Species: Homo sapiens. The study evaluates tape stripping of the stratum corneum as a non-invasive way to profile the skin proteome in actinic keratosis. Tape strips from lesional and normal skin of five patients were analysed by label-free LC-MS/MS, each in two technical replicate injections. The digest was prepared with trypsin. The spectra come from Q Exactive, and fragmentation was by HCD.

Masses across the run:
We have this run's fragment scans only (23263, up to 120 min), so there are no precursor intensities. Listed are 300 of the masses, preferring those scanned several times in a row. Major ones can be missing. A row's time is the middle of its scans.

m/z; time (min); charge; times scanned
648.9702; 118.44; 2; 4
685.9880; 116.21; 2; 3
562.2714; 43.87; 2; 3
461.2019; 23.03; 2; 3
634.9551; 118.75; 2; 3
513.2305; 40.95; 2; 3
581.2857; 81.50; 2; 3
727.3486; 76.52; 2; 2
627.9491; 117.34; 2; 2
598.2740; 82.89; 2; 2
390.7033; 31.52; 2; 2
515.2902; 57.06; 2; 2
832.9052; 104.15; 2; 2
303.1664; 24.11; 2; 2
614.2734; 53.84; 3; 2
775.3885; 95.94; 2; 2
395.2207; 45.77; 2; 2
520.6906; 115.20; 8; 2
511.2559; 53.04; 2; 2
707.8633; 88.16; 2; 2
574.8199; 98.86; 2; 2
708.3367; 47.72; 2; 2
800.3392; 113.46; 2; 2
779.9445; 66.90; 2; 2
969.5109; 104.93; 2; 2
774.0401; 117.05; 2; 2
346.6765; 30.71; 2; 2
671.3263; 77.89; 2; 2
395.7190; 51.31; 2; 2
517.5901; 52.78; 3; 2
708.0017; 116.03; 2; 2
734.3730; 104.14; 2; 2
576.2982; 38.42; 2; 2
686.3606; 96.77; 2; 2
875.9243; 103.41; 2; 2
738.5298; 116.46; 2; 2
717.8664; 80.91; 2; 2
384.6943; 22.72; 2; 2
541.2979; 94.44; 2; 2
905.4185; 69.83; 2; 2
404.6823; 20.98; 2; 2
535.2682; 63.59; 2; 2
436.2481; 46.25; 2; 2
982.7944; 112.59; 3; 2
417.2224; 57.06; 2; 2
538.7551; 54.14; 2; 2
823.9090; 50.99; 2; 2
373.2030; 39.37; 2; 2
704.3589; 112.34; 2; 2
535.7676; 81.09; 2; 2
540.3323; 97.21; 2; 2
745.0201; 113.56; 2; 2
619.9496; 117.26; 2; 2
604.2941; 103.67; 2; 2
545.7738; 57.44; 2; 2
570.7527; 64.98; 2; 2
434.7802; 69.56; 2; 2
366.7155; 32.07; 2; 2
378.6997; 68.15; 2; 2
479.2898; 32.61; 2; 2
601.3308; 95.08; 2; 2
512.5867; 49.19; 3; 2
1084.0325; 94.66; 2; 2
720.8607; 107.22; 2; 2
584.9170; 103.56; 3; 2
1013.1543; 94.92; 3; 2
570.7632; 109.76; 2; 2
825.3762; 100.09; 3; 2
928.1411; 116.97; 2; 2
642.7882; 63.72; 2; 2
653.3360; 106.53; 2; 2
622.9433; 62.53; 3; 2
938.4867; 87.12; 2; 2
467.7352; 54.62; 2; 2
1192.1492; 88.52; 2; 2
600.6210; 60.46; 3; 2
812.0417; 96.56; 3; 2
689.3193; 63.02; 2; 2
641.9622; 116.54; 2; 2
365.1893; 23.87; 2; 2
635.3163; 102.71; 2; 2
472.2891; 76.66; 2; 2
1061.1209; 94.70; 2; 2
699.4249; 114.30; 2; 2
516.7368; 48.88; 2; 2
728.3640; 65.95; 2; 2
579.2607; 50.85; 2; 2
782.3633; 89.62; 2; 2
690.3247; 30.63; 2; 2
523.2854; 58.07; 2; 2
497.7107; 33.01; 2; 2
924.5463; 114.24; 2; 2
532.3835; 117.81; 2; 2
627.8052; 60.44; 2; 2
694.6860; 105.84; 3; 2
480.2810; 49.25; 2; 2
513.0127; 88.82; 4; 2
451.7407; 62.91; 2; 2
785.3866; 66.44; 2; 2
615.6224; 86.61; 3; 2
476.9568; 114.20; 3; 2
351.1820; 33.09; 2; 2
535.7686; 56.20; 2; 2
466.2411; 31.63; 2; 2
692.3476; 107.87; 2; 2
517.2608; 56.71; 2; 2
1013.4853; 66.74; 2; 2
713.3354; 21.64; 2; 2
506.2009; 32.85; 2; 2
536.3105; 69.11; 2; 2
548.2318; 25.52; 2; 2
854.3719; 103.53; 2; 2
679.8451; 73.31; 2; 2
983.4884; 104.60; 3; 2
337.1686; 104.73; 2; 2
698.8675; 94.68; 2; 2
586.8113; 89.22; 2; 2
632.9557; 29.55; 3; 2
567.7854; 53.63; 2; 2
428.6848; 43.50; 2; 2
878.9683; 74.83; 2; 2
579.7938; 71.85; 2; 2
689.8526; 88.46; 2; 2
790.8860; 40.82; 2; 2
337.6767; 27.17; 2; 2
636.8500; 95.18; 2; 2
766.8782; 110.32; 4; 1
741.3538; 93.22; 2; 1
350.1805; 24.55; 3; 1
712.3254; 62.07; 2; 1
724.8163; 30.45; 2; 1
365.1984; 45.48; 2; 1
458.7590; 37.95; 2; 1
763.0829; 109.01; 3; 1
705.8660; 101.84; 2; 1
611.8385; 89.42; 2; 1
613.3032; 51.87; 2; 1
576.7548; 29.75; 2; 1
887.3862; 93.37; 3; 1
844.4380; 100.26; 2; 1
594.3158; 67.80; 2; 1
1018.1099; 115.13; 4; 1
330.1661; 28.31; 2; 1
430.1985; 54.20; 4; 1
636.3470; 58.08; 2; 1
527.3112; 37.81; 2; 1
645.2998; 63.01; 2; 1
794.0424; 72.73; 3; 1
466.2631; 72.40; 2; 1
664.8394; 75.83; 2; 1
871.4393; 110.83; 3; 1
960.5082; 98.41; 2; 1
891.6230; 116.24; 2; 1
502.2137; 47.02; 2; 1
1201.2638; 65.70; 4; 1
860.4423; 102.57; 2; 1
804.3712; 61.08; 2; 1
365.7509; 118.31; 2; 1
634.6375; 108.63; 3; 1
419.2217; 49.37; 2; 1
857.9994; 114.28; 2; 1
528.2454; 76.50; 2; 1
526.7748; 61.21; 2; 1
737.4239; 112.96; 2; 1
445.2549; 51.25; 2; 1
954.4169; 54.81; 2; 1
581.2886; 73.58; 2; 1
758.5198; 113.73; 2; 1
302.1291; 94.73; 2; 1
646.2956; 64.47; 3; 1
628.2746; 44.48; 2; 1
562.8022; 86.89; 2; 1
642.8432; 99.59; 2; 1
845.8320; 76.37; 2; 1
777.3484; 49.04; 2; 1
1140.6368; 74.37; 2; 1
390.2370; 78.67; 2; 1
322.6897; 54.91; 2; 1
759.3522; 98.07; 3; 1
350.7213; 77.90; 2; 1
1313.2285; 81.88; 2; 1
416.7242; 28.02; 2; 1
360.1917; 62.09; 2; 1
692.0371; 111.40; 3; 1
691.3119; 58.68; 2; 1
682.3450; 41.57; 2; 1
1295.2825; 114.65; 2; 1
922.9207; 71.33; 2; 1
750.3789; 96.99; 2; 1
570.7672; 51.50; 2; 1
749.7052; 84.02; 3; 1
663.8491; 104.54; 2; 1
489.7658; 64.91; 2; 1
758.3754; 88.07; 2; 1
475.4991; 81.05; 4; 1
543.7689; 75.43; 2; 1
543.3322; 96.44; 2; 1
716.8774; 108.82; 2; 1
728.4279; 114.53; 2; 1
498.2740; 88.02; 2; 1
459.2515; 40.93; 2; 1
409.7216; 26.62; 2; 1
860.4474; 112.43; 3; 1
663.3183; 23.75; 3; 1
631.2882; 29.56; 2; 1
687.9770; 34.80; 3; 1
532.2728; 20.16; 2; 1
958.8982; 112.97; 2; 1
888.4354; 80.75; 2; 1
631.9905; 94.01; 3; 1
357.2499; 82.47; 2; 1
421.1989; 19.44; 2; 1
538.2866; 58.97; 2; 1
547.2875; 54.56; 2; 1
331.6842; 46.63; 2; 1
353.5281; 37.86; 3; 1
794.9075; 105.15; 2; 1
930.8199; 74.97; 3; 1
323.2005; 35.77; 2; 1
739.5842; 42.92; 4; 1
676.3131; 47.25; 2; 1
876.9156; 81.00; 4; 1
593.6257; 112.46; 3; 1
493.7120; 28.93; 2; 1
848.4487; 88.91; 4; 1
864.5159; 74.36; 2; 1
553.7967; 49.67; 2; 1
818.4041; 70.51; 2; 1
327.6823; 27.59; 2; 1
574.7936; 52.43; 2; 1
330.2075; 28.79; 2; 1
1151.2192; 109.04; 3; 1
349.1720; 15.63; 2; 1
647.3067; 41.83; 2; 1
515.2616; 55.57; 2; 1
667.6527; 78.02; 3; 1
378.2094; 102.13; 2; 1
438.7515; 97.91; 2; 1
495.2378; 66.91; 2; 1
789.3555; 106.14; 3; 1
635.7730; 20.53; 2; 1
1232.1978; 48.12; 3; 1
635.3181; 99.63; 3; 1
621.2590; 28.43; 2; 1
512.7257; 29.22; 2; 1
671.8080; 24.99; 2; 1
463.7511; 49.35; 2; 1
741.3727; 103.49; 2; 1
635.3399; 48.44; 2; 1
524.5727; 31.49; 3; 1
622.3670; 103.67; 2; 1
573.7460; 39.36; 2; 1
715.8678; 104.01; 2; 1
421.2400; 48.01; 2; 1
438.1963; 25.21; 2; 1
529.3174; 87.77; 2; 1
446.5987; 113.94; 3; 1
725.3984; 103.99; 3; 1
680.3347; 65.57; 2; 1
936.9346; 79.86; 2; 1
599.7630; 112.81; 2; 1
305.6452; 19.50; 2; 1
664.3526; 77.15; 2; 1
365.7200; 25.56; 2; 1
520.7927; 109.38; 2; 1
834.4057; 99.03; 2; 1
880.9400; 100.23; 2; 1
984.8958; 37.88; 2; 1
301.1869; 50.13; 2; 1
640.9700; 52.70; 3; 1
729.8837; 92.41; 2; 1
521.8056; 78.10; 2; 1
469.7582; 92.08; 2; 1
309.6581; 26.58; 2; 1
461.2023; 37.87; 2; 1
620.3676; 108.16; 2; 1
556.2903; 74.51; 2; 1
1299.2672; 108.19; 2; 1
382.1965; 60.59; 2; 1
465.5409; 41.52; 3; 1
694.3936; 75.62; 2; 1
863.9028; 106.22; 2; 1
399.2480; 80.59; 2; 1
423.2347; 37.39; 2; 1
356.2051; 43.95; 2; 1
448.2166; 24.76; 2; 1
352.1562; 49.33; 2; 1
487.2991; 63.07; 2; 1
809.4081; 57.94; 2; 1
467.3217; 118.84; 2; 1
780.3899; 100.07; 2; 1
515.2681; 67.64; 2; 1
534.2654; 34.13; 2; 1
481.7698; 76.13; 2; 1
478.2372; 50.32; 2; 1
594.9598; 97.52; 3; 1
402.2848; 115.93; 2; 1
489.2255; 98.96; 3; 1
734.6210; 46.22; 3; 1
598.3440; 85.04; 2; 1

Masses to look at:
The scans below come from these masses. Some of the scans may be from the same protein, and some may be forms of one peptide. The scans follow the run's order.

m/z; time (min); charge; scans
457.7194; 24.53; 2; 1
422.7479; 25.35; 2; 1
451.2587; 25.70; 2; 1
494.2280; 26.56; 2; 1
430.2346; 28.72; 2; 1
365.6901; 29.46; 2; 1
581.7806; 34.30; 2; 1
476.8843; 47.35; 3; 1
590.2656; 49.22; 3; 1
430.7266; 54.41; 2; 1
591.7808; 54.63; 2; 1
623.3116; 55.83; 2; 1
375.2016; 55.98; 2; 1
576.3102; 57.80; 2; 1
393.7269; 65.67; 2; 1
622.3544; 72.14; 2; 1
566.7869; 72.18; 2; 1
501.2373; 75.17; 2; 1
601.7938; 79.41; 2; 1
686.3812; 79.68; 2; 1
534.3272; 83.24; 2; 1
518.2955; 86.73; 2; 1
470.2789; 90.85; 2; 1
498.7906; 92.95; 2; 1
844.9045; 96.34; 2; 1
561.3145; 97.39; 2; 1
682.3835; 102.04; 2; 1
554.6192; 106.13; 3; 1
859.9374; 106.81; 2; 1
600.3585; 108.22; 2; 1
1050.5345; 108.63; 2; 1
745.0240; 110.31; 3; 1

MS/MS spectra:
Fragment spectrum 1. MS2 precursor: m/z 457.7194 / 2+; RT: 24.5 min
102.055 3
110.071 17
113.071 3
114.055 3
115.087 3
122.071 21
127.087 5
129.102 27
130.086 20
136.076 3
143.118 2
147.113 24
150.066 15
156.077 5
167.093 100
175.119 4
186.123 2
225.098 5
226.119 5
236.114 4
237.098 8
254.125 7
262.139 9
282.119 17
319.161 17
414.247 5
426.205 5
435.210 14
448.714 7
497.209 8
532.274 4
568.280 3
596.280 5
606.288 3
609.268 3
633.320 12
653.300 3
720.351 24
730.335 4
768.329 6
Peak labels: 147.11 = y1, 262.14 = y2, 319.16 = y3, 532.27 = y6, 633.32 = y7, 720.35 = y8, 282.12 = b2, 497.21 = b5, 596.28 = b6, 653.30 = b7, 768.33 = b8, 129.10 = y1-H2O, 130.09 = y1-NH3, 167.09 = a1, 254.13 = a2, 568.28 = a6, 448.71 = parent-H2O(2+), 110.07 = imm H
Best candidate: H[Carbamidomethyl]STGGVGDK
Est. probability: 0.60
Next best: [Carbamidomethyl]-HSTGGVGDK (prob. 0.30)
Source protein: Thymidine phosphorylase (TYMP, P19971)

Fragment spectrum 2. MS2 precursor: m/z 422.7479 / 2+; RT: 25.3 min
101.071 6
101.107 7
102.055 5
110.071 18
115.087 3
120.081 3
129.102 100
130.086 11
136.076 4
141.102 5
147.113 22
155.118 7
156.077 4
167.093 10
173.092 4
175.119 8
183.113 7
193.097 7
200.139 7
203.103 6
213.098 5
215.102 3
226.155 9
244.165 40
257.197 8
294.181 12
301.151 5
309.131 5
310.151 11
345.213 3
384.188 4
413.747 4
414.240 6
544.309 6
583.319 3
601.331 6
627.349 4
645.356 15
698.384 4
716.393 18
Peak labels: 147.11 = y1, 244.17 = y2, 345.21 = y3, 544.31 = y6, 645.36 = y7, 716.39 = y8, 200.14 = b2, 601.33 = b7, 698.38 = b8, 129.10 = y1-H2O, 130.09 = y1-NH3, 226.16 = y2-H2O, 627.35 = y7-H2O, 183.11 = b2-NH3, 583.32 = b7-H2O, 101.11 = a1, 301.15 = int ATGA
Best candidate: KATGAATPK
Est. probability: 0.99
Source protein: Histone H1.4 (H1-4, P10412)

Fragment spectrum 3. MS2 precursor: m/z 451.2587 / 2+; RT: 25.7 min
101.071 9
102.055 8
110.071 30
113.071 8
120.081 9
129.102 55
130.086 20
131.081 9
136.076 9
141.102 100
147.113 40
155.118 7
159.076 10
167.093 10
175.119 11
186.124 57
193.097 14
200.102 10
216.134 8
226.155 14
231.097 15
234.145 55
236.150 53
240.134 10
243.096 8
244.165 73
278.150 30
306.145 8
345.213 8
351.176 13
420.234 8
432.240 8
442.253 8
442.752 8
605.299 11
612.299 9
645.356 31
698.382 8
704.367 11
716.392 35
Relative to scan 2, this peptide measures about 57.02 Da heavier. Shared peaks include that scan's y1, y2, y3, y7 and y8.
Peak labels: 147.11 = y1, 244.17 = y2, 345.21 = y3, 645.36 = y7, 716.39 = y8, 186.12 = b1, 129.10 = y1-H2O, 130.09 = y1-NH3, 226.16 = y2-H2O, 698.38 = y8-H2O, 240.13 = b2-NH3, 442.25 = parent-H2O(2+), 200.10 = int GAA, 442.75 = parent-H2O(2+) M+1
Best candidate: [Carbamidomethyl]-KATGAATPK
Est. probability: 0.90
Source protein: Histone H1.4 (H1-4, P10412)

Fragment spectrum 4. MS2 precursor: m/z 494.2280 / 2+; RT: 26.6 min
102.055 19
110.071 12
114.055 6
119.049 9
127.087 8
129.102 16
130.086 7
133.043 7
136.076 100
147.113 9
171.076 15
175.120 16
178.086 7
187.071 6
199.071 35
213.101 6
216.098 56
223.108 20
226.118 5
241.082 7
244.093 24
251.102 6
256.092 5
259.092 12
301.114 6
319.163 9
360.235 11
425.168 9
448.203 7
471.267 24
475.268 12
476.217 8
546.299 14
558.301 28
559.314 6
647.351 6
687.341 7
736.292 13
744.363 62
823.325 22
Peak labels: 175.12 = y1, 471.27 = y4, 558.30 = y5, 687.34 = y6, 744.36 = y7, 244.09 = b2, 301.11 = b3, 216.10 = a2, 102.06 = imm E
Best candidate: [Carbamidomethyl]-GEGESPQAR
Est. probability: 0.55
Next best: GE[Carbamidomethyl]GESPQAR (prob. 0.15)
Source protein: Vinculin (VCL, P18206), if the peptide is right

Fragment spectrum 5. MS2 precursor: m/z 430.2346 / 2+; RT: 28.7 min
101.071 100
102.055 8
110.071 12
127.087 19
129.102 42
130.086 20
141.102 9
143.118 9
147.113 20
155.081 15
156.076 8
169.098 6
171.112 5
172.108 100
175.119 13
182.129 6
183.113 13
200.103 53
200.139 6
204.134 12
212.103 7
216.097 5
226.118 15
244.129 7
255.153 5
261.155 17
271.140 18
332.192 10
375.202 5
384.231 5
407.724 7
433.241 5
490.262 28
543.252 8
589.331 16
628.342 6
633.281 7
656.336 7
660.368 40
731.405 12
Peak labels: 147.11 = y1, 261.16 = y2, 332.19 = y3, 433.24 = y4, 490.26 = y5, 589.33 = y6, 660.37 = y7, 731.41 = y8, 200.10 = b2, 271.14 = b3, 129.10 = y1-H2O, 130.09 = y1-NH3, 244.13 = y2-NH3, 101.07 = a1, 172.11 = a2, 143.12 = int AV-CO, 171.11 = int AV
Best candidate: [Carbamidomethyl]-AAAVGTANK
Est. probability: 0.85
Source protein: Vinculin (VCL, P18206)

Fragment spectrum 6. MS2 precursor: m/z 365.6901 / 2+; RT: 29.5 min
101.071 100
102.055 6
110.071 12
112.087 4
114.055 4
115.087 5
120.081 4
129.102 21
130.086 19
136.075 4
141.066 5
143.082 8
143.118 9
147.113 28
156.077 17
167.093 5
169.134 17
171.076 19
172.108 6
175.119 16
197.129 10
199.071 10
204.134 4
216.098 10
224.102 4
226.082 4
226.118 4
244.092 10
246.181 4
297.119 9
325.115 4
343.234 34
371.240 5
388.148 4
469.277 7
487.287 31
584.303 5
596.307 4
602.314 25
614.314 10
Peak labels: 147.11 = y1, 246.18 = y2, 343.23 = y3, 487.29 = y5, 602.31 = y6, 244.09 = b2, 388.15 = b4, 129.10 = y1-H2O, 130.09 = y1-NH3, 469.28 = y5-H2O, 584.30 = y6-H2O, 226.08 = b2-H2O, 101.07 = a1, 216.10 = a2, 169.13 = int PV-CO, 197.13 = int PV
Best candidate: [Carbamidomethyl]-ADGSPVK
Est. probability: 0.85
Source protein: Immunoglobulin lambda-1 light chain (P0DOX8) (or a close relative)

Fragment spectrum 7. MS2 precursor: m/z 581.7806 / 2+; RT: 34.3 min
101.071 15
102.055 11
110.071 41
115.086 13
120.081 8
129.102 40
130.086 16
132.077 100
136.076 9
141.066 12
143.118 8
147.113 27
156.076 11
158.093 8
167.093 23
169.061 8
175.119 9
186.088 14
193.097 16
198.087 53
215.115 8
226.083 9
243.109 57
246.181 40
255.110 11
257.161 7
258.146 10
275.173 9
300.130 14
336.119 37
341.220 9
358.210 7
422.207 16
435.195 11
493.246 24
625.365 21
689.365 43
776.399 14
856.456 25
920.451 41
Peak labels: 147.11 = y1, 275.17 = y2, 422.21 = y3, 493.25 = y4, 689.37 = y6, 776.40 = y7, 920.45 = y9, 243.11 = b2, 300.13 = b3, 129.10 = y1-H2O, 130.09 = y1-NH3, 257.16 = y2-H2O, 258.15 = y2-NH3, 358.21 = y3-CH4SO, 625.37 = y6-CH4SO, 856.46 = y9-CH4SO, 226.08 = b2-NH3, 215.12 = a2, 101.07 = imm Q
Best candidate: [Carbamidomethyl]-GQGSSPVAM[Oxidation]QK
Est. probability: 0.70
Source protein: Vinculin (VCL, P18206), if the peptide is right

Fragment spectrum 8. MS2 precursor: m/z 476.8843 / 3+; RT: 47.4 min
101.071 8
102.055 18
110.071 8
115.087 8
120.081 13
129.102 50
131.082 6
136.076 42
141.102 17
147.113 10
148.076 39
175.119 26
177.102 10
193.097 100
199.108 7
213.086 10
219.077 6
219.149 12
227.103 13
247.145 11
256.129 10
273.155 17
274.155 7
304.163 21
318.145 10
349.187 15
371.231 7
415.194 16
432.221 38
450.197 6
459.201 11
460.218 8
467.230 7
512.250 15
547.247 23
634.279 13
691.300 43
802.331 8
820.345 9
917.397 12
Peak labels: 175.12 = y1, 304.16 = y2, 432.22 = y3, 547.25 = y4, 634.28 = y5, 691.30 = y6, 820.35 = y7, 917.40 = y8, 459.20 = y8(2+), 349.19 = b2, 512.25 = b3, 415.19 = y3-NH3, 802.33 = y7-H2O, 450.20 = y8-H2O(2+), 193.10 = a1, 199.11 = int PE-CO, 227.10 = int PE, 101.07 = imm Q, 102.06 = imm E, 136.08 = imm Y
Best candidate: [Carbamidomethyl]-YKYPEGSDQER
Est. probability: 0.75
Source protein: Protein-glutamine gamma-glutamyltransferase E (TGM3, Q08188), if the peptide is right

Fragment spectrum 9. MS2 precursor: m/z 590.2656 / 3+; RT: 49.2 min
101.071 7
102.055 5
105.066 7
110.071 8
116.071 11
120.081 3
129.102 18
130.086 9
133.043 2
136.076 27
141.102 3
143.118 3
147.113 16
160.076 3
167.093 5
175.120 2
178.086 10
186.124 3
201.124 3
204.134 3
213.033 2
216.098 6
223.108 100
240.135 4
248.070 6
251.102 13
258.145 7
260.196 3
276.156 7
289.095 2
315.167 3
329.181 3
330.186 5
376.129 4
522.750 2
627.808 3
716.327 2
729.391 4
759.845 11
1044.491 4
Peak labels: 147.11 = y1, 276.16 = y2, 1044.49 = y9, 522.75 = y9(2+), 716.33 = y12(2+), 759.85 = y13(2+), 251.10 = b2, 129.10 = y1-H2O, 130.09 = y1-NH3, 258.15 = y2-H2O, 223.11 = a2, 201.12 = int VT, 248.07 = int SC[Carbamidomethyl], 289.10 = int C[Carbamidomethyl]Q, 329.18 = int QVT, 376.13 = int SC[Carbamidomethyl]Q, 101.07 = imm Q, 102.06 = imm E, 110.07 = imm H, 133.04 = imm C(cam), 136.08 = imm Y
Best candidate: SYSC[Carbamidomethyl]QVTH[Carbamidomethyl]EGSTVEK
Est. probability: 0.30
Next best: SYSC[Carbamidomethyl]QVTHE[Carbamidomethyl]GSTVEK (prob. 0.05)
Source protein: Immunoglobulin lambda-1 light chain (P0DOX8) (or a close relative), if the peptide is right

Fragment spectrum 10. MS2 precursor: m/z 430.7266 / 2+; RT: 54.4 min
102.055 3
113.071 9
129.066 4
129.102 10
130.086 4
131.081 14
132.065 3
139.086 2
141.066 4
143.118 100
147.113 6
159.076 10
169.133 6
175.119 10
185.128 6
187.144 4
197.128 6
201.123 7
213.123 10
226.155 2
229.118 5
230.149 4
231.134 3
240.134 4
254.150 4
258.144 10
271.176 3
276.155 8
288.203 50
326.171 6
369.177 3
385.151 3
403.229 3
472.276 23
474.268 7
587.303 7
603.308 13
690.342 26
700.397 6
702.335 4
Peak labels: 175.12 = y1, 288.20 = y2, 403.23 = y3, 474.27 = y4, 603.31 = y5, 690.34 = y6, 258.14 = b2, 271.18 = y2-NH3, 240.13 = b2-H2O, 369.18 = b3-H2O, 143.12 = a1, 230.15 = a2, 201.12 = int DI-CO, 229.12 = int DI, 102.06 = imm E
Best candidate: [Carbamidomethyl]-LSEADIR
Est. probability: 0.90
Source protein: Thymidine phosphorylase (TYMP, P19971) (or a close relative)

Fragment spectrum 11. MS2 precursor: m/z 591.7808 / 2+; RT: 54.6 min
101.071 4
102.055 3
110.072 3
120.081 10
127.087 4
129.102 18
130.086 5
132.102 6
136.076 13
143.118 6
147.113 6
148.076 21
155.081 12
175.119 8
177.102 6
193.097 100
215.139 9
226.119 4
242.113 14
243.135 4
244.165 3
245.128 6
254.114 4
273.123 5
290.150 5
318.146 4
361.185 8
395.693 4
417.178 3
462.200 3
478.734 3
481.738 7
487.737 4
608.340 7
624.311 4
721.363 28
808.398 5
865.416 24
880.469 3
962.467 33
Peak labels: 175.12 = y1, 624.31 = y6, 721.36 = y7, 361.19 = y7(2+), 808.40 = y8, 865.42 = y9, 962.47 = y10, 481.74 = y10(2+), 318.15 = b2, 462.20 = b4, 395.69 = y8-H2O(2+), 193.10 = a1, 290.15 = a2, 127.09 = int PG-CO, 155.08 = int PG, 242.11 = int PGS, 136.08 = imm Y
Best candidate: [Carbamidomethyl]-YPGSPGSYAAR
Est. probability: 0.85
Source protein: Glutaminyl-peptide cyclotransferase (QPCT, Q16769)

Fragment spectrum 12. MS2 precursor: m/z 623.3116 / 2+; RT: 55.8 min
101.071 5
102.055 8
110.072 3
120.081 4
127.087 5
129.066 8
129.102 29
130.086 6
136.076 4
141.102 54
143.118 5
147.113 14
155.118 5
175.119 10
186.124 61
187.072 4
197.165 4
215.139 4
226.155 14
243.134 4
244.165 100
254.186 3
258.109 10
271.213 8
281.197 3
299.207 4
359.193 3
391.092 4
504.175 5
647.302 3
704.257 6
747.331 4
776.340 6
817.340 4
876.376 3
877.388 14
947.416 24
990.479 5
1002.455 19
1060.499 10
Peak labels: 147.11 = y1, 244.17 = y2, 359.19 = y3, 747.33 = y6, 876.38 = y7, 947.42 = y8, 1060.50 = y9, 186.12 = b1, 299.21 = b2, 1002.46 = b8, 129.10 = y1-H2O, 130.09 = y1-NH3, 226.16 = y2-H2O, 281.20 = b2-H2O, 271.21 = a2, 215.14 = int EL-CO, 243.13 = int EL, 391.09 = int C[Carbamidomethyl]DD, 504.18 = int LC[Carbamidomethyl]DD, 102.06 = imm E
Best candidate: [Carbamidomethyl]-KIAELC[Carbamidomethyl]DDPK
Est. probability: 0.85
Source protein: Vinculin (VCL, P18206)

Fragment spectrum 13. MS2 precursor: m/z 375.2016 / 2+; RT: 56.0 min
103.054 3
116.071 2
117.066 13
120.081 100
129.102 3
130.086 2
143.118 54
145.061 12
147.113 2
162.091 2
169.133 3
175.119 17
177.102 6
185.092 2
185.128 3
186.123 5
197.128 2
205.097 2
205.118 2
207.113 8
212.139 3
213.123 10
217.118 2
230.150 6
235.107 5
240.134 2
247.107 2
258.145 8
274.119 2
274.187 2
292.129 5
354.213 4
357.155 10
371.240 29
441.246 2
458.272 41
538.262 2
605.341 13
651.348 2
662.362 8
Peak labels: 175.12 = y1, 274.19 = y2, 371.24 = y3, 458.27 = y4, 605.34 = y5, 662.36 = y6, 145.06 = b2, 292.13 = b3, 354.21 = y3-NH3, 441.25 = y4-NH3, 274.12 = b3-H2O, 117.07 = a2, 169.13 = int PV-CO, 177.10 = int GF-CO, 185.09 = int SP, 197.13 = int PV, 205.10 = int GF, 207.11 = int FS-CO, 235.11 = int FS, 120.08 = imm F
Best candidate: SGFSPVR
Est. probability: 0.99
Source protein: Protein-glutamine gamma-glutamyltransferase E (TGM3, Q08188)

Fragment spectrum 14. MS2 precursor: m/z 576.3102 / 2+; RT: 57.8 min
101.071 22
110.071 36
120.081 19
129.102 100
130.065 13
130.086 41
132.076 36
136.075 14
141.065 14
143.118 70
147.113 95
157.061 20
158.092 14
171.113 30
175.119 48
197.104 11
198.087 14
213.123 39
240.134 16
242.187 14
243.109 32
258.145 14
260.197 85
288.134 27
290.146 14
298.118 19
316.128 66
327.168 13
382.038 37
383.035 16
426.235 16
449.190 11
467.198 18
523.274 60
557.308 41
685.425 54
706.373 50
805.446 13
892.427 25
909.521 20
Peak labels: 147.11 = y1, 260.20 = y2, 685.43 = y6, 909.52 = y8, 243.11 = b2, 467.20 = b4, 892.43 = b8, 129.10 = y1-H2O, 130.09 = y1-NH3, 242.19 = y2-H2O, 449.19 = b4-H2O, 426.24 = int PSLQ, 101.07 = imm Q, 110.07 = imm H
Best candidate: [Carbamidomethyl]-GQSHPSLQLK
Est. probability: 0.35
Source protein: Interleukin-37 (IL37, Q9NZH6), if the peptide is right

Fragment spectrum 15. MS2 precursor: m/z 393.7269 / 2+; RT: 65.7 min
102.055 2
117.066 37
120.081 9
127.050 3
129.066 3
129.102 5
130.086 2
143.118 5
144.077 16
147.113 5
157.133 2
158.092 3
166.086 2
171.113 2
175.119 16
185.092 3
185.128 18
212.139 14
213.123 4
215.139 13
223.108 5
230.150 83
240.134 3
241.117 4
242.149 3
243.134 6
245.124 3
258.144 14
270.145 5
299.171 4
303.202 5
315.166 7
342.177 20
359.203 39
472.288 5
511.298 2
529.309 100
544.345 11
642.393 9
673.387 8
Peak labels: 175.12 = y1, 359.20 = y3, 472.29 = y4, 529.31 = y5, 642.39 = y6, 258.14 = b2, 315.17 = b3, 158.09 = y1-NH3, 245.12 = y2-NH3, 342.18 = y3-NH3, 511.30 = y5-H2O, 240.13 = b2-H2O, 117.07 = a1, 230.15 = a2, 143.12 = int LG-CO, 171.11 = int LG, 185.09 = int PS
Best candidate: [Carbamidomethyl]-SLGIPSR
Est. probability: 0.85
Source protein: Protein-glutamine gamma-glutamyltransferase E (TGM3, Q08188) (or a close relative)

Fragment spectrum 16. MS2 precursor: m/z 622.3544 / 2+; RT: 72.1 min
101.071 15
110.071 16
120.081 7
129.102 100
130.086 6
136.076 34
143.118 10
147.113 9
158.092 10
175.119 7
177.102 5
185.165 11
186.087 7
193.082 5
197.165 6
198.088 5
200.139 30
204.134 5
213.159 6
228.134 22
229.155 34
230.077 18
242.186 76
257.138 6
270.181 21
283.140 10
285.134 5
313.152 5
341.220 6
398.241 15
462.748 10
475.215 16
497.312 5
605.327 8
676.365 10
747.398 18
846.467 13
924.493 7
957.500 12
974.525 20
Peak labels: 147.11 = y1, 605.33 = y6, 676.37 = y7, 747.40 = y8, 846.47 = y9, 974.53 = y10, 270.18 = b2, 398.24 = b3, 497.31 = b4, 130.09 = y1-NH3, 957.50 = y10-NH3, 129.10 = a1, 242.19 = a2, 200.14 = int QV-CO, 228.13 = int QV, 341.22 = int IQV, 101.07 = imm Q
Best candidate: [Carbamidomethyl]-VIQVAAGSSNLK
Est. probability: 0.65
Source protein: Aldehyde dehydrogenase, mitochondrial (ALDH2, P05091), if the peptide is right

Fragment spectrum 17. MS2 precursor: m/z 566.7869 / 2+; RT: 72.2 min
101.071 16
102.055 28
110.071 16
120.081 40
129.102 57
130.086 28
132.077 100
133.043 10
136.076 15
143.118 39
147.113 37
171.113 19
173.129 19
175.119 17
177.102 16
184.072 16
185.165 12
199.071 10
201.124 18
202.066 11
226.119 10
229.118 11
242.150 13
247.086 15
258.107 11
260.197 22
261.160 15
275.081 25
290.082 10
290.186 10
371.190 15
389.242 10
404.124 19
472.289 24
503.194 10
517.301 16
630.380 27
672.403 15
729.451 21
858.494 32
Peak labels: 147.11 = y1, 260.20 = y2, 389.24 = y3, 517.30 = y4, 630.38 = y5, 729.45 = y6, 858.49 = y7, 275.08 = b2, 404.12 = b3, 503.19 = b4, 129.10 = y1-H2O, 130.09 = y1-NH3, 247.09 = a2, 371.19 = int IQE, 101.07 = imm Q, 102.06 = imm E, 133.04 = imm C(cam)
Best candidate: [Carbamidomethyl]-GC[Carbamidomethyl]EVIQEIK
Est. probability: 0.90
Source protein: RNA-binding protein RO60 (RO60, P10155)

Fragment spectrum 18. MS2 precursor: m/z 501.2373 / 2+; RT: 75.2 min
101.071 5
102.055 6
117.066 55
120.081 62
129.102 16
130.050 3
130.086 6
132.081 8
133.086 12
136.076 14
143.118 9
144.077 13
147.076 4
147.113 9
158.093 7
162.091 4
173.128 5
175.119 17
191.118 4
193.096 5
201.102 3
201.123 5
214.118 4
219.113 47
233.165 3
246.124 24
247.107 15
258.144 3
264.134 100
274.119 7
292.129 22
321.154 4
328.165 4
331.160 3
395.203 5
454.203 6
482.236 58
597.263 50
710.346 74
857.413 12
Peak labels: 175.12 = y1, 395.20 = y3, 482.24 = y4, 597.26 = y5, 710.35 = y6, 857.41 = y7, 292.13 = b2, 158.09 = y1-NH3, 321.15 = y2-NH3, 274.12 = b2-H2O, 117.07 = a1, 264.13 = a2, 120.08 = imm F, 136.08 = imm Y
Best candidate: [Carbamidomethyl]-SFLDSGYR
Est. probability: 0.85
Source protein: Vinculin (VCL, P18206)

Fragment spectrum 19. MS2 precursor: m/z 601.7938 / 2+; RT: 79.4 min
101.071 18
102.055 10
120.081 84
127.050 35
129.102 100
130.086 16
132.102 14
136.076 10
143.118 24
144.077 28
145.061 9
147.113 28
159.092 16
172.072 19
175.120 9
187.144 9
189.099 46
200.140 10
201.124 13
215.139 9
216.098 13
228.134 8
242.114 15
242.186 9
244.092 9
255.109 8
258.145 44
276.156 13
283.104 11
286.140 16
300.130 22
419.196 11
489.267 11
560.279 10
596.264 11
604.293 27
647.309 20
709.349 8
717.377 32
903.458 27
Peak labels: 147.11 = y1, 276.16 = y2, 489.27 = y4, 604.29 = y5, 717.38 = y6, 903.46 = y7, 172.07 = b1, 300.13 = b2, 129.10 = y1-H2O, 130.09 = y1-NH3, 258.15 = y2-H2O, 283.10 = b2-NH3, 144.08 = a1, 101.07 = imm Q, 102.06 = imm E, 159.09 = imm W
Best candidate: [Carbamidomethyl]-NQWIDNVEK
Est. probability: 0.90
Source protein: Vinculin (VCL, P18206)

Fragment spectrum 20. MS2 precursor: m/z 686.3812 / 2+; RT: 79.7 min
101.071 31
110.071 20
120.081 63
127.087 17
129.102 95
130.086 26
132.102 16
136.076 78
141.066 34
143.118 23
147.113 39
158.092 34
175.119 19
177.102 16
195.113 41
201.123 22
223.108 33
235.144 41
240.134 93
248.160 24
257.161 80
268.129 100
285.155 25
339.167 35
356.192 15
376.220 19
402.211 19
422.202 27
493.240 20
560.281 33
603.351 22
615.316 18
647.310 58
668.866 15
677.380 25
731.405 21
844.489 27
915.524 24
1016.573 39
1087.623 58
Peak labels: 147.11 = y1, 248.16 = y2, 376.22 = y3, 603.35 = y5, 731.41 = y6, 844.49 = y7, 915.52 = y8, 1016.57 = y9, 285.16 = b2, 356.19 = b3, 129.10 = y1-H2O, 130.09 = y1-NH3, 268.13 = b2-NH3, 339.17 = b3-NH3, 158.09 = a1, 257.16 = a2, 677.38 = parent-H2O(2+), 101.07 = imm Q
Best candidate: [Carbamidomethyl]-QVATALQNLQTK
Est. probability: 0.35
Source protein: Vinculin (VCL, P18206), if the peptide is right

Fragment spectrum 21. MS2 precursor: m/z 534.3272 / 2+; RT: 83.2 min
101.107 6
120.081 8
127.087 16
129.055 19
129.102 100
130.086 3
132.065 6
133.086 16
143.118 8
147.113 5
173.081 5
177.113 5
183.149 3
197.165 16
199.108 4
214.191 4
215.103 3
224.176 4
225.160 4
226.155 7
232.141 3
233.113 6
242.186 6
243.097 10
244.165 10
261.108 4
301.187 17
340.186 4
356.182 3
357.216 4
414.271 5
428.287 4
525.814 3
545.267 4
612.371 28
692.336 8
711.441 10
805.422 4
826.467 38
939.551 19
Peak labels: 147.11 = y1, 244.17 = y2, 301.19 = y3, 414.27 = y4, 612.37 = y6, 711.44 = y7, 826.47 = y8, 939.55 = y9, 242.19 = b2, 357.22 = b3, 129.10 = y1-H2O, 130.09 = y1-NH3, 226.16 = y2-H2O, 224.18 = b2-H2O, 225.16 = b2-NH3, 340.19 = b3-NH3, 101.11 = a1, 214.19 = a2, 525.81 = parent-NH3(2+)
Best candidate: KIDVPTLGPK
Est. probability: 0.99
Source protein: Protein-glutamine gamma-glutamyltransferase E (TGM3, Q08188)

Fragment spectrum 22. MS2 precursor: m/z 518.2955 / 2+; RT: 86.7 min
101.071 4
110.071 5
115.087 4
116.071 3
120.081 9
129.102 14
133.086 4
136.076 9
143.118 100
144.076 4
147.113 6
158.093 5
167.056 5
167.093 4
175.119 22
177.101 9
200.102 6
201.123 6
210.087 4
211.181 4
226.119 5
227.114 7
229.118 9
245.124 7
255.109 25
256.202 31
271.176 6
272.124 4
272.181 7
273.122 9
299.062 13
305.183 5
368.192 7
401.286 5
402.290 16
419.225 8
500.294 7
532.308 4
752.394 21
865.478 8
Peak labels: 147.11 = y1, 305.18 = y3, 419.23 = y4, 532.31 = y5, 752.39 = y7, 865.48 = y8, 129.10 = y1-H2O, 143.12 = a1, 256.20 = a2, 255.11 = int NTG-H2O, 273.12 = int NTG, 136.08 = imm Y
Best candidate: [Carbamidomethyl]-ILGYINTGK
Est. probability: 0.75
Source protein: Aldehyde dehydrogenase, mitochondrial (ALDH2, P05091), if the peptide is right

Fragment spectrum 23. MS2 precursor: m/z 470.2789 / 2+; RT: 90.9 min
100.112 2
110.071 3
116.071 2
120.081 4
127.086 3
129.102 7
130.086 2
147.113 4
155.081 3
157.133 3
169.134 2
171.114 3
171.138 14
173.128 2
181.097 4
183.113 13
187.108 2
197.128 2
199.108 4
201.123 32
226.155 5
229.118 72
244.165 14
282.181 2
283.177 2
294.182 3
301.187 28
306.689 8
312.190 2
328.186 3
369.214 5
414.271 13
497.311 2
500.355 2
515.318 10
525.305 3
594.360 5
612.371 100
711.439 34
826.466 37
Compared with scan 21, this peptide measures about 128.10 Da lighter. The peaks in common include scan 21's y1, y2, y3, y4, y6, y7 and y8. Moved by the same mass: that scan's b3 to 229.12 (b2 here).
Peak labels: 147.11 = y1, 244.17 = y2, 301.19 = y3, 414.27 = y4, 515.32 = y5, 612.37 = y6, 306.69 = y6(2+), 711.44 = y7, 826.47 = y8, 229.12 = b2, 328.19 = b3, 129.10 = y1-H2O, 130.09 = y1-NH3, 226.16 = y2-H2O, 283.18 = y3-H2O, 497.31 = y5-H2O, 594.36 = y6-H2O, 201.12 = a2, 127.09 = int GP-CO, 155.08 = int GP, 169.13 = int VP-CO, 171.11 = int LG, 181.10 = int PT-H2O, 197.13 = int VP, 199.11 = int PT, 294.18 = int PTL-H2O, 312.19 = int PTL, 369.21 = int PTLG
Best candidate: IDVPTLGPK
Est. probability: 0.99
Source protein: Protein-glutamine gamma-glutamyltransferase E (TGM3, Q08188)

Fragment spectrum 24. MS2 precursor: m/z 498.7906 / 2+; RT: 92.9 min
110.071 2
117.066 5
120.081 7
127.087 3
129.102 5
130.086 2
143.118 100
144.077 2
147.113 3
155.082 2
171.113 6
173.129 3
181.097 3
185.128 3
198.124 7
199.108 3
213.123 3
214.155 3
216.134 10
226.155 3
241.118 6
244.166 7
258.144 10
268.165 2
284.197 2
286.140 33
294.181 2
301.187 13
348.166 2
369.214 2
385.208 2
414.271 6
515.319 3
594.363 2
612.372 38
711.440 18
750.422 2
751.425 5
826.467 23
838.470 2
Against scan 23, the neutral mass is about 57.02 Da heavier. The peaks in common include that scan's y1, y2, y3, y4, y5, y6, y7 and y8. Shifted by that mass: scan 23's b2 to 286.14, b3 to 385.21.
Peak labels: 147.11 = y1, 244.17 = y2, 301.19 = y3, 414.27 = y4, 515.32 = y5, 612.37 = y6, 711.44 = y7, 826.47 = y8, 171.11 = b1, 286.14 = b2, 385.21 = b3, 129.10 = y1-H2O, 130.09 = y1-NH3, 226.16 = y2-H2O, 594.36 = y6-H2O, 143.12 = a1, 258.14 = a2, 127.09 = int GP-CO, 155.08 = int GP, 181.10 = int PT-H2O, 199.11 = int PT, 268.17 = int LGP, 369.21 = int PTLG
Best candidate: [Carbamidomethyl]-IDVPTLGPK
Est. probability: 0.85
Source protein: Protein-glutamine gamma-glutamyltransferase E (TGM3, Q08188)

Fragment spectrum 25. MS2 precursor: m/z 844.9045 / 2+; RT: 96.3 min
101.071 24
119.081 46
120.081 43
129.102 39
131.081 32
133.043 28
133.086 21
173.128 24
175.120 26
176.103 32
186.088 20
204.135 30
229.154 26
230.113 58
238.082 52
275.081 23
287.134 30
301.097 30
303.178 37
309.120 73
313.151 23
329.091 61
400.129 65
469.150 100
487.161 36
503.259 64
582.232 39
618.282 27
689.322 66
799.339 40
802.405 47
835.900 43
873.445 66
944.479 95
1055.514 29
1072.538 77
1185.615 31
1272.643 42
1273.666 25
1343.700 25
Peak labels: no ion series assigned
Best candidate: no peptide assigned

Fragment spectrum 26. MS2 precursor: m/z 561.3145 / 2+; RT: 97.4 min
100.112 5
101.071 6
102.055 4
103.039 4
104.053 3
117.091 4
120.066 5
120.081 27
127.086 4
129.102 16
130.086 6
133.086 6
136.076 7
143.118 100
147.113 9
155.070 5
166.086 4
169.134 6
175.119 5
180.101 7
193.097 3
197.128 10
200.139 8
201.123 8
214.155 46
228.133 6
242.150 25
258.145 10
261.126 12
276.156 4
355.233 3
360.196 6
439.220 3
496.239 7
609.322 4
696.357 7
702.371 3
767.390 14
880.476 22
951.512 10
Peak labels: 147.11 = y1, 276.16 = y2, 439.22 = y3, 496.24 = y4, 609.32 = y5, 696.36 = y6, 767.39 = y7, 880.48 = y8, 951.51 = y9, 242.15 = b2, 355.23 = b3, 129.10 = y1-H2O, 130.09 = y1-NH3, 258.15 = y2-H2O, 143.12 = a1, 214.16 = a2, 201.12 = int SL, 102.06 = imm E, 136.08 = imm Y
Best candidate: [Carbamidomethyl]-LALASLGYEK
Est. probability: 0.85
Source protein: Programmed cell death 6-interacting protein (PDCD6IP, Q8WUM4)

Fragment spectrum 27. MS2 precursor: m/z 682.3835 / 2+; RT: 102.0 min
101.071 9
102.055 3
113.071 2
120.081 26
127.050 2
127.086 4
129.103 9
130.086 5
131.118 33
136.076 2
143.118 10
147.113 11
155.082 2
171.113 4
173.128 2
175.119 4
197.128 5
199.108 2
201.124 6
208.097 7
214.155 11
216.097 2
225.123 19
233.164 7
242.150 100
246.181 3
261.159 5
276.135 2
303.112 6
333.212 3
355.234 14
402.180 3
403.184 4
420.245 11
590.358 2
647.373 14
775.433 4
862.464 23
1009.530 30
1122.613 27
Peak labels: 147.11 = y1, 246.18 = y2, 333.21 = y3, 420.25 = y4, 647.37 = y7, 775.43 = y8, 862.46 = y9, 1009.53 = y10, 1122.61 = y11, 242.15 = b2, 355.23 = b3, 129.10 = y1-H2O, 130.09 = y1-NH3, 225.12 = b2-NH3, 214.16 = a2, 143.12 = int GI-CO, 171.11 = int GI, 173.13 = int IS-CO, 201.12 = int IS, 216.10 = int SQ, 233.16 = int IF-CO, 261.16 = int IF, 101.07 = imm Q, 120.08 = imm F
Best candidate: LQIFSQGGISSVK
Est. probability: 0.99
Source protein: Protein-glutamine gamma-glutamyltransferase E (TGM3, Q08188)

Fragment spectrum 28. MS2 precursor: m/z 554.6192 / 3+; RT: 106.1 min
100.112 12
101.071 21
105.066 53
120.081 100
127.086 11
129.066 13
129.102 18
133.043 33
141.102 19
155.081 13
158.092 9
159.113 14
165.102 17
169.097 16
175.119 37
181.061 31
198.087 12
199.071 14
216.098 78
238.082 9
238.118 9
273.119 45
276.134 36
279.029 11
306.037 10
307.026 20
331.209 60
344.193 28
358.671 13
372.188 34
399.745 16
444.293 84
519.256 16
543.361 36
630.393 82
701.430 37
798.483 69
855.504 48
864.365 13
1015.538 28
Peak labels: 175.12 = y1, 331.21 = y3, 444.29 = y4, 543.36 = y5, 630.39 = y6, 701.43 = y7, 798.48 = y8, 399.75 = y8(2+), 855.50 = y9, 1015.54 = y10, 216.10 = b2, 273.12 = b3, 372.19 = b4, 519.26 = b5, 864.37 = b8, 158.09 = y1-NH3, 198.09 = b2-H2O, 199.07 = b2-NH3, 344.19 = a4, 127.09 = int GP-CO, 141.10 = int PA-CO, 155.08 = int GP, 169.10 = int PA, 276.13 = int FQ, 101.07 = imm Q, 120.08 = imm F, 133.04 = imm C(cam)
Best candidate: SQGVFQC[Carbamidomethyl]GPASVIGVR
Est. probability: 0.99
Source protein: Protein-glutamine gamma-glutamyltransferase E (TGM3, Q08188)

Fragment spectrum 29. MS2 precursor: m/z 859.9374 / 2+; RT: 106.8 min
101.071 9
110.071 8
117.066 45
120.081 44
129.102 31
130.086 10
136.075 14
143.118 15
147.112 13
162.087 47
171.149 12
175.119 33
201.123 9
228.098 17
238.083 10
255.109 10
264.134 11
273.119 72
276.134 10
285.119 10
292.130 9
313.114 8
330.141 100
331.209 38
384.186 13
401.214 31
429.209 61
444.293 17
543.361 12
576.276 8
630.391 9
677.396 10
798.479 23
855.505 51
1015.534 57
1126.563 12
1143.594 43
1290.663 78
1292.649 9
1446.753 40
Compared with scan 28, this peptide measures about 57.02 Da heavier. Recurring here: scan 28's y1, y3, y4, y5, y6, y8, y9 and y10. Moved by the same mass: scan 28's b2 to 273.12, b3 to 330.14, b4 to 429.21, b5 to 576.28.
Peak labels: 175.12 = y1, 331.21 = y3, 444.29 = y4, 543.36 = y5, 630.39 = y6, 798.48 = y8, 855.51 = y9, 1015.53 = y10, 1143.59 = y11, 1290.66 = y12, 1446.75 = y14, 273.12 = b2, 330.14 = b3, 429.21 = b4, 576.28 = b5, 1126.56 = y11-NH3, 255.11 = b2-H2O, 313.11 = b3-NH3, 117.07 = a1, 401.21 = a4, 276.13 = int FQ, 101.07 = imm Q, 120.08 = imm F
Best candidate: [Carbamidomethyl]-SQGVFQC[Carbamidomethyl]GPASVIGVR
Est. probability: 0.70
Source protein: Protein-glutamine gamma-glutamyltransferase E (TGM3, Q08188), if the peptide is right

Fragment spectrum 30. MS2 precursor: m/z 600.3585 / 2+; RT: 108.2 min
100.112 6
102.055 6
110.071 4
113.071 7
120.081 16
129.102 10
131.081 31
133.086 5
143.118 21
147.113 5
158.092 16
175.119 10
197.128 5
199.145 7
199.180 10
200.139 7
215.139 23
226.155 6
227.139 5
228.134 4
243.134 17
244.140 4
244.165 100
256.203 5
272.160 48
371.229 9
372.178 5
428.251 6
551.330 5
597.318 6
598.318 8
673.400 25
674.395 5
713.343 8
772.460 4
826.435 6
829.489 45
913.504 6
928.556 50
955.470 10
Peak labels: 175.12 = y1, 673.40 = y7, 772.46 = y8, 829.49 = y9, 928.56 = y10, 272.16 = b2, 371.23 = b3, 428.25 = b4, 158.09 = y1-NH3, 131.08 = a1, 244.17 = a2, 228.13 = int VGA
Best candidate: [Carbamidomethyl]-TLVGVGASLGLR
Est. probability: 0.25
Source protein: Thymidine phosphorylase (TYMP, P19971), if the peptide is right

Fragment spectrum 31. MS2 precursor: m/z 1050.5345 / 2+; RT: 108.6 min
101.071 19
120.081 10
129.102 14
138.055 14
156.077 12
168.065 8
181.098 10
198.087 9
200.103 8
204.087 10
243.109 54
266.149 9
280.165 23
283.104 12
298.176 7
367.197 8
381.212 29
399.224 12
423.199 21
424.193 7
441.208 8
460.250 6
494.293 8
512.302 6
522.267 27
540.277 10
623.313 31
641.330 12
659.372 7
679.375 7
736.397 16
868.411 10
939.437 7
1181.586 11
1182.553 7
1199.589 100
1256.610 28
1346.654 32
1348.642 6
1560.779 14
Peak labels: 460.25 = y4, 1199.59 = y11, 1346.65 = y12, 1560.78 = y14, 243.11 = b2, 441.21 = b4, 540.28 = b5, 641.33 = b6, 129.10 = y1-H2O, 1181.59 = y11-H2O, 1182.55 = y11-NH3, 423.20 = b4-H2O, 522.27 = b5-H2O, 623.31 = b6-H2O, 736.40 = b7-H2O, 101.07 = a1, 200.10 = int QA, 280.17 = int PTV-H2O, 298.18 = int PTV, 399.22 = int PTVT, 659.37 = int PTVTLF, 120.08 = imm F
Best candidate: [Carbamidomethyl]-ANPTVTLFPPSSEELQANK
Est. probability: 0.40
Source protein: Immunoglobulin lambda-1 light chain (P0DOX8) (or a close relative), if the peptide is right

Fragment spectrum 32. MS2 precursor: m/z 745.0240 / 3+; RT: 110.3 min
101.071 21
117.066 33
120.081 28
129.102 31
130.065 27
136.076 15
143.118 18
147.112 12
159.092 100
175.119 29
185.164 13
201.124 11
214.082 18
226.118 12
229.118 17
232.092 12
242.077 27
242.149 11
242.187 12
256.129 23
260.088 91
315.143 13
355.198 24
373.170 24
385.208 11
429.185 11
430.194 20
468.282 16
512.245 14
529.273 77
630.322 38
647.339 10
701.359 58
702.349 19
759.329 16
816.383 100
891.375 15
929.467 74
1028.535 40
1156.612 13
Peak labels: 175.12 = y1, 529.27 = y4, 630.32 = y5, 701.36 = y6, 816.38 = y7, 929.47 = y8, 1028.54 = y9, 260.09 = b2, 373.17 = b3, 430.19 = b4, 891.38 = b9, 512.25 = y4-NH3, 242.08 = b2-H2O, 759.33 = b7-H2O, 117.07 = a1, 232.09 = a2, 201.12 = int DL-CO, 226.12 = int PQ, 229.12 = int DL, 315.14 = int WQ, 355.20 = int LGPS, 429.19 = int GGWQ, 101.07 = imm Q, 136.08 = imm Y, 159.09 = imm W
Best candidate: [Carbamidomethyl]-SDLGPSYGGWQVLDATPQER
Est. probability: 0.75
Source protein: Protein-glutamine gamma-glutamyltransferase E (TGM3, Q08188), if the peptide is right

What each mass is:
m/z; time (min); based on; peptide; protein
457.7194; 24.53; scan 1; H[Carbamidomethyl]STGGVGDK (site uncertain); TYMP
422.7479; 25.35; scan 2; KATGAATPK; H1-4
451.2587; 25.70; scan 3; [Carbamidomethyl]-KATGAATPK; H1-4
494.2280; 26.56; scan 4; [Carbamidomethyl]-GEGESPQAR (uncertain); VCL, if the peptide is right
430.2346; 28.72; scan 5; [Carbamidomethyl]-AAAVGTANK; VCL
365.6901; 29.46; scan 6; [Carbamidomethyl]-ADGSPVK; Immunoglobulin lambda-1 light chain (P0DOX8) (or a close relative)
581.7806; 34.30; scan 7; [Carbamidomethyl]-GQGSSPVAM[Oxidation]QK (uncertain); VCL, if the peptide is right
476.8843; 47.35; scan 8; [Carbamidomethyl]-YKYPEGSDQER (uncertain); TGM3, if the peptide is right
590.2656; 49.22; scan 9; SYSC[Carbamidomethyl]QVTH[Carbamidomethyl]EGSTVEK (only a guess); Immunoglobulin lambda-1 light chain (P0DOX8) (or a close relative), if the peptide is right
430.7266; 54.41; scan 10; [Carbamidomethyl]-LSEADIR; TYMP (or a close relative)
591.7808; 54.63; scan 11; [Carbamidomethyl]-YPGSPGSYAAR; QPCT
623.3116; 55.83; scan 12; [Carbamidomethyl]-KIAELC[Carbamidomethyl]DDPK; VCL
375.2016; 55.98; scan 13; SGFSPVR; TGM3
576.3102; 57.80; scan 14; [Carbamidomethyl]-GQSHPSLQLK (only a guess); IL37, if the peptide is right
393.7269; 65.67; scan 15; [Carbamidomethyl]-SLGIPSR; TGM3 (or a close relative)
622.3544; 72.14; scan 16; [Carbamidomethyl]-VIQVAAGSSNLK (uncertain); ALDH2, if the peptide is right
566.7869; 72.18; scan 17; [Carbamidomethyl]-GC[Carbamidomethyl]EVIQEIK; RO60
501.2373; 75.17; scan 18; [Carbamidomethyl]-SFLDSGYR; VCL
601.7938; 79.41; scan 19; [Carbamidomethyl]-NQWIDNVEK; VCL
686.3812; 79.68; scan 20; [Carbamidomethyl]-QVATALQNLQTK (only a guess); VCL, if the peptide is right
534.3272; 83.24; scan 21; KIDVPTLGPK; TGM3
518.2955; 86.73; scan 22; [Carbamidomethyl]-ILGYINTGK (uncertain); ALDH2, if the peptide is right
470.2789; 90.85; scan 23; IDVPTLGPK; TGM3
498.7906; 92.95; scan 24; [Carbamidomethyl]-IDVPTLGPK; TGM3
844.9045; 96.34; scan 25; unknown; -
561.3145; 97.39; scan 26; [Carbamidomethyl]-LALASLGYEK; PDCD6IP
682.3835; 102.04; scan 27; LQIFSQGGISSVK; TGM3
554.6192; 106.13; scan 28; SQGVFQC[Carbamidomethyl]GPASVIGVR; TGM3
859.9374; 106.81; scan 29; [Carbamidomethyl]-SQGVFQC[Carbamidomethyl]GPASVIGVR (uncertain); TGM3, if the peptide is right
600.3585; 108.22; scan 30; [Carbamidomethyl]-TLVGVGASLGLR (only a guess); TYMP, if the peptide is right
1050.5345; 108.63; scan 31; [Carbamidomethyl]-ANPTVTLFPPSSEELQANK (only a guess); Immunoglobulin lambda-1 light chain (P0DOX8) (or a close relative), if the peptide is right
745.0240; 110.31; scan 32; [Carbamidomethyl]-SDLGPSYGGWQVLDATPQER (uncertain); TGM3, if the peptide is right

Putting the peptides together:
- Scans 1 and 10: 2 peptides of Thymidine phosphorylase (TYMP, P19971). These scans cover residues 49-55 and 116-124 of its 482 residues. 1 of the peptides could also come from a close relative. Scan 30 may belong here too.
- Scans 5, 12, 18 and 19: 4 peptides of Vinculin (VCL, P18206). These scans cover residues 417-426, 647-655, 700-708 and 816-823 of its 1134 residues. Scans 4, 7 and 20 may belong here too.
- Scans 13, 15, 21, 23, 24, 27 and 28: 6 peptides of Protein-glutamine gamma-glutamyltransferase E (TGM3, Q08188). These scans cover residues 115-127, 263-269, 286-292, 361-376 and 643-652 of its 693 residues. 1 of the peptides could also come from a close relative. Scans 8, 29 and 32 may belong here too.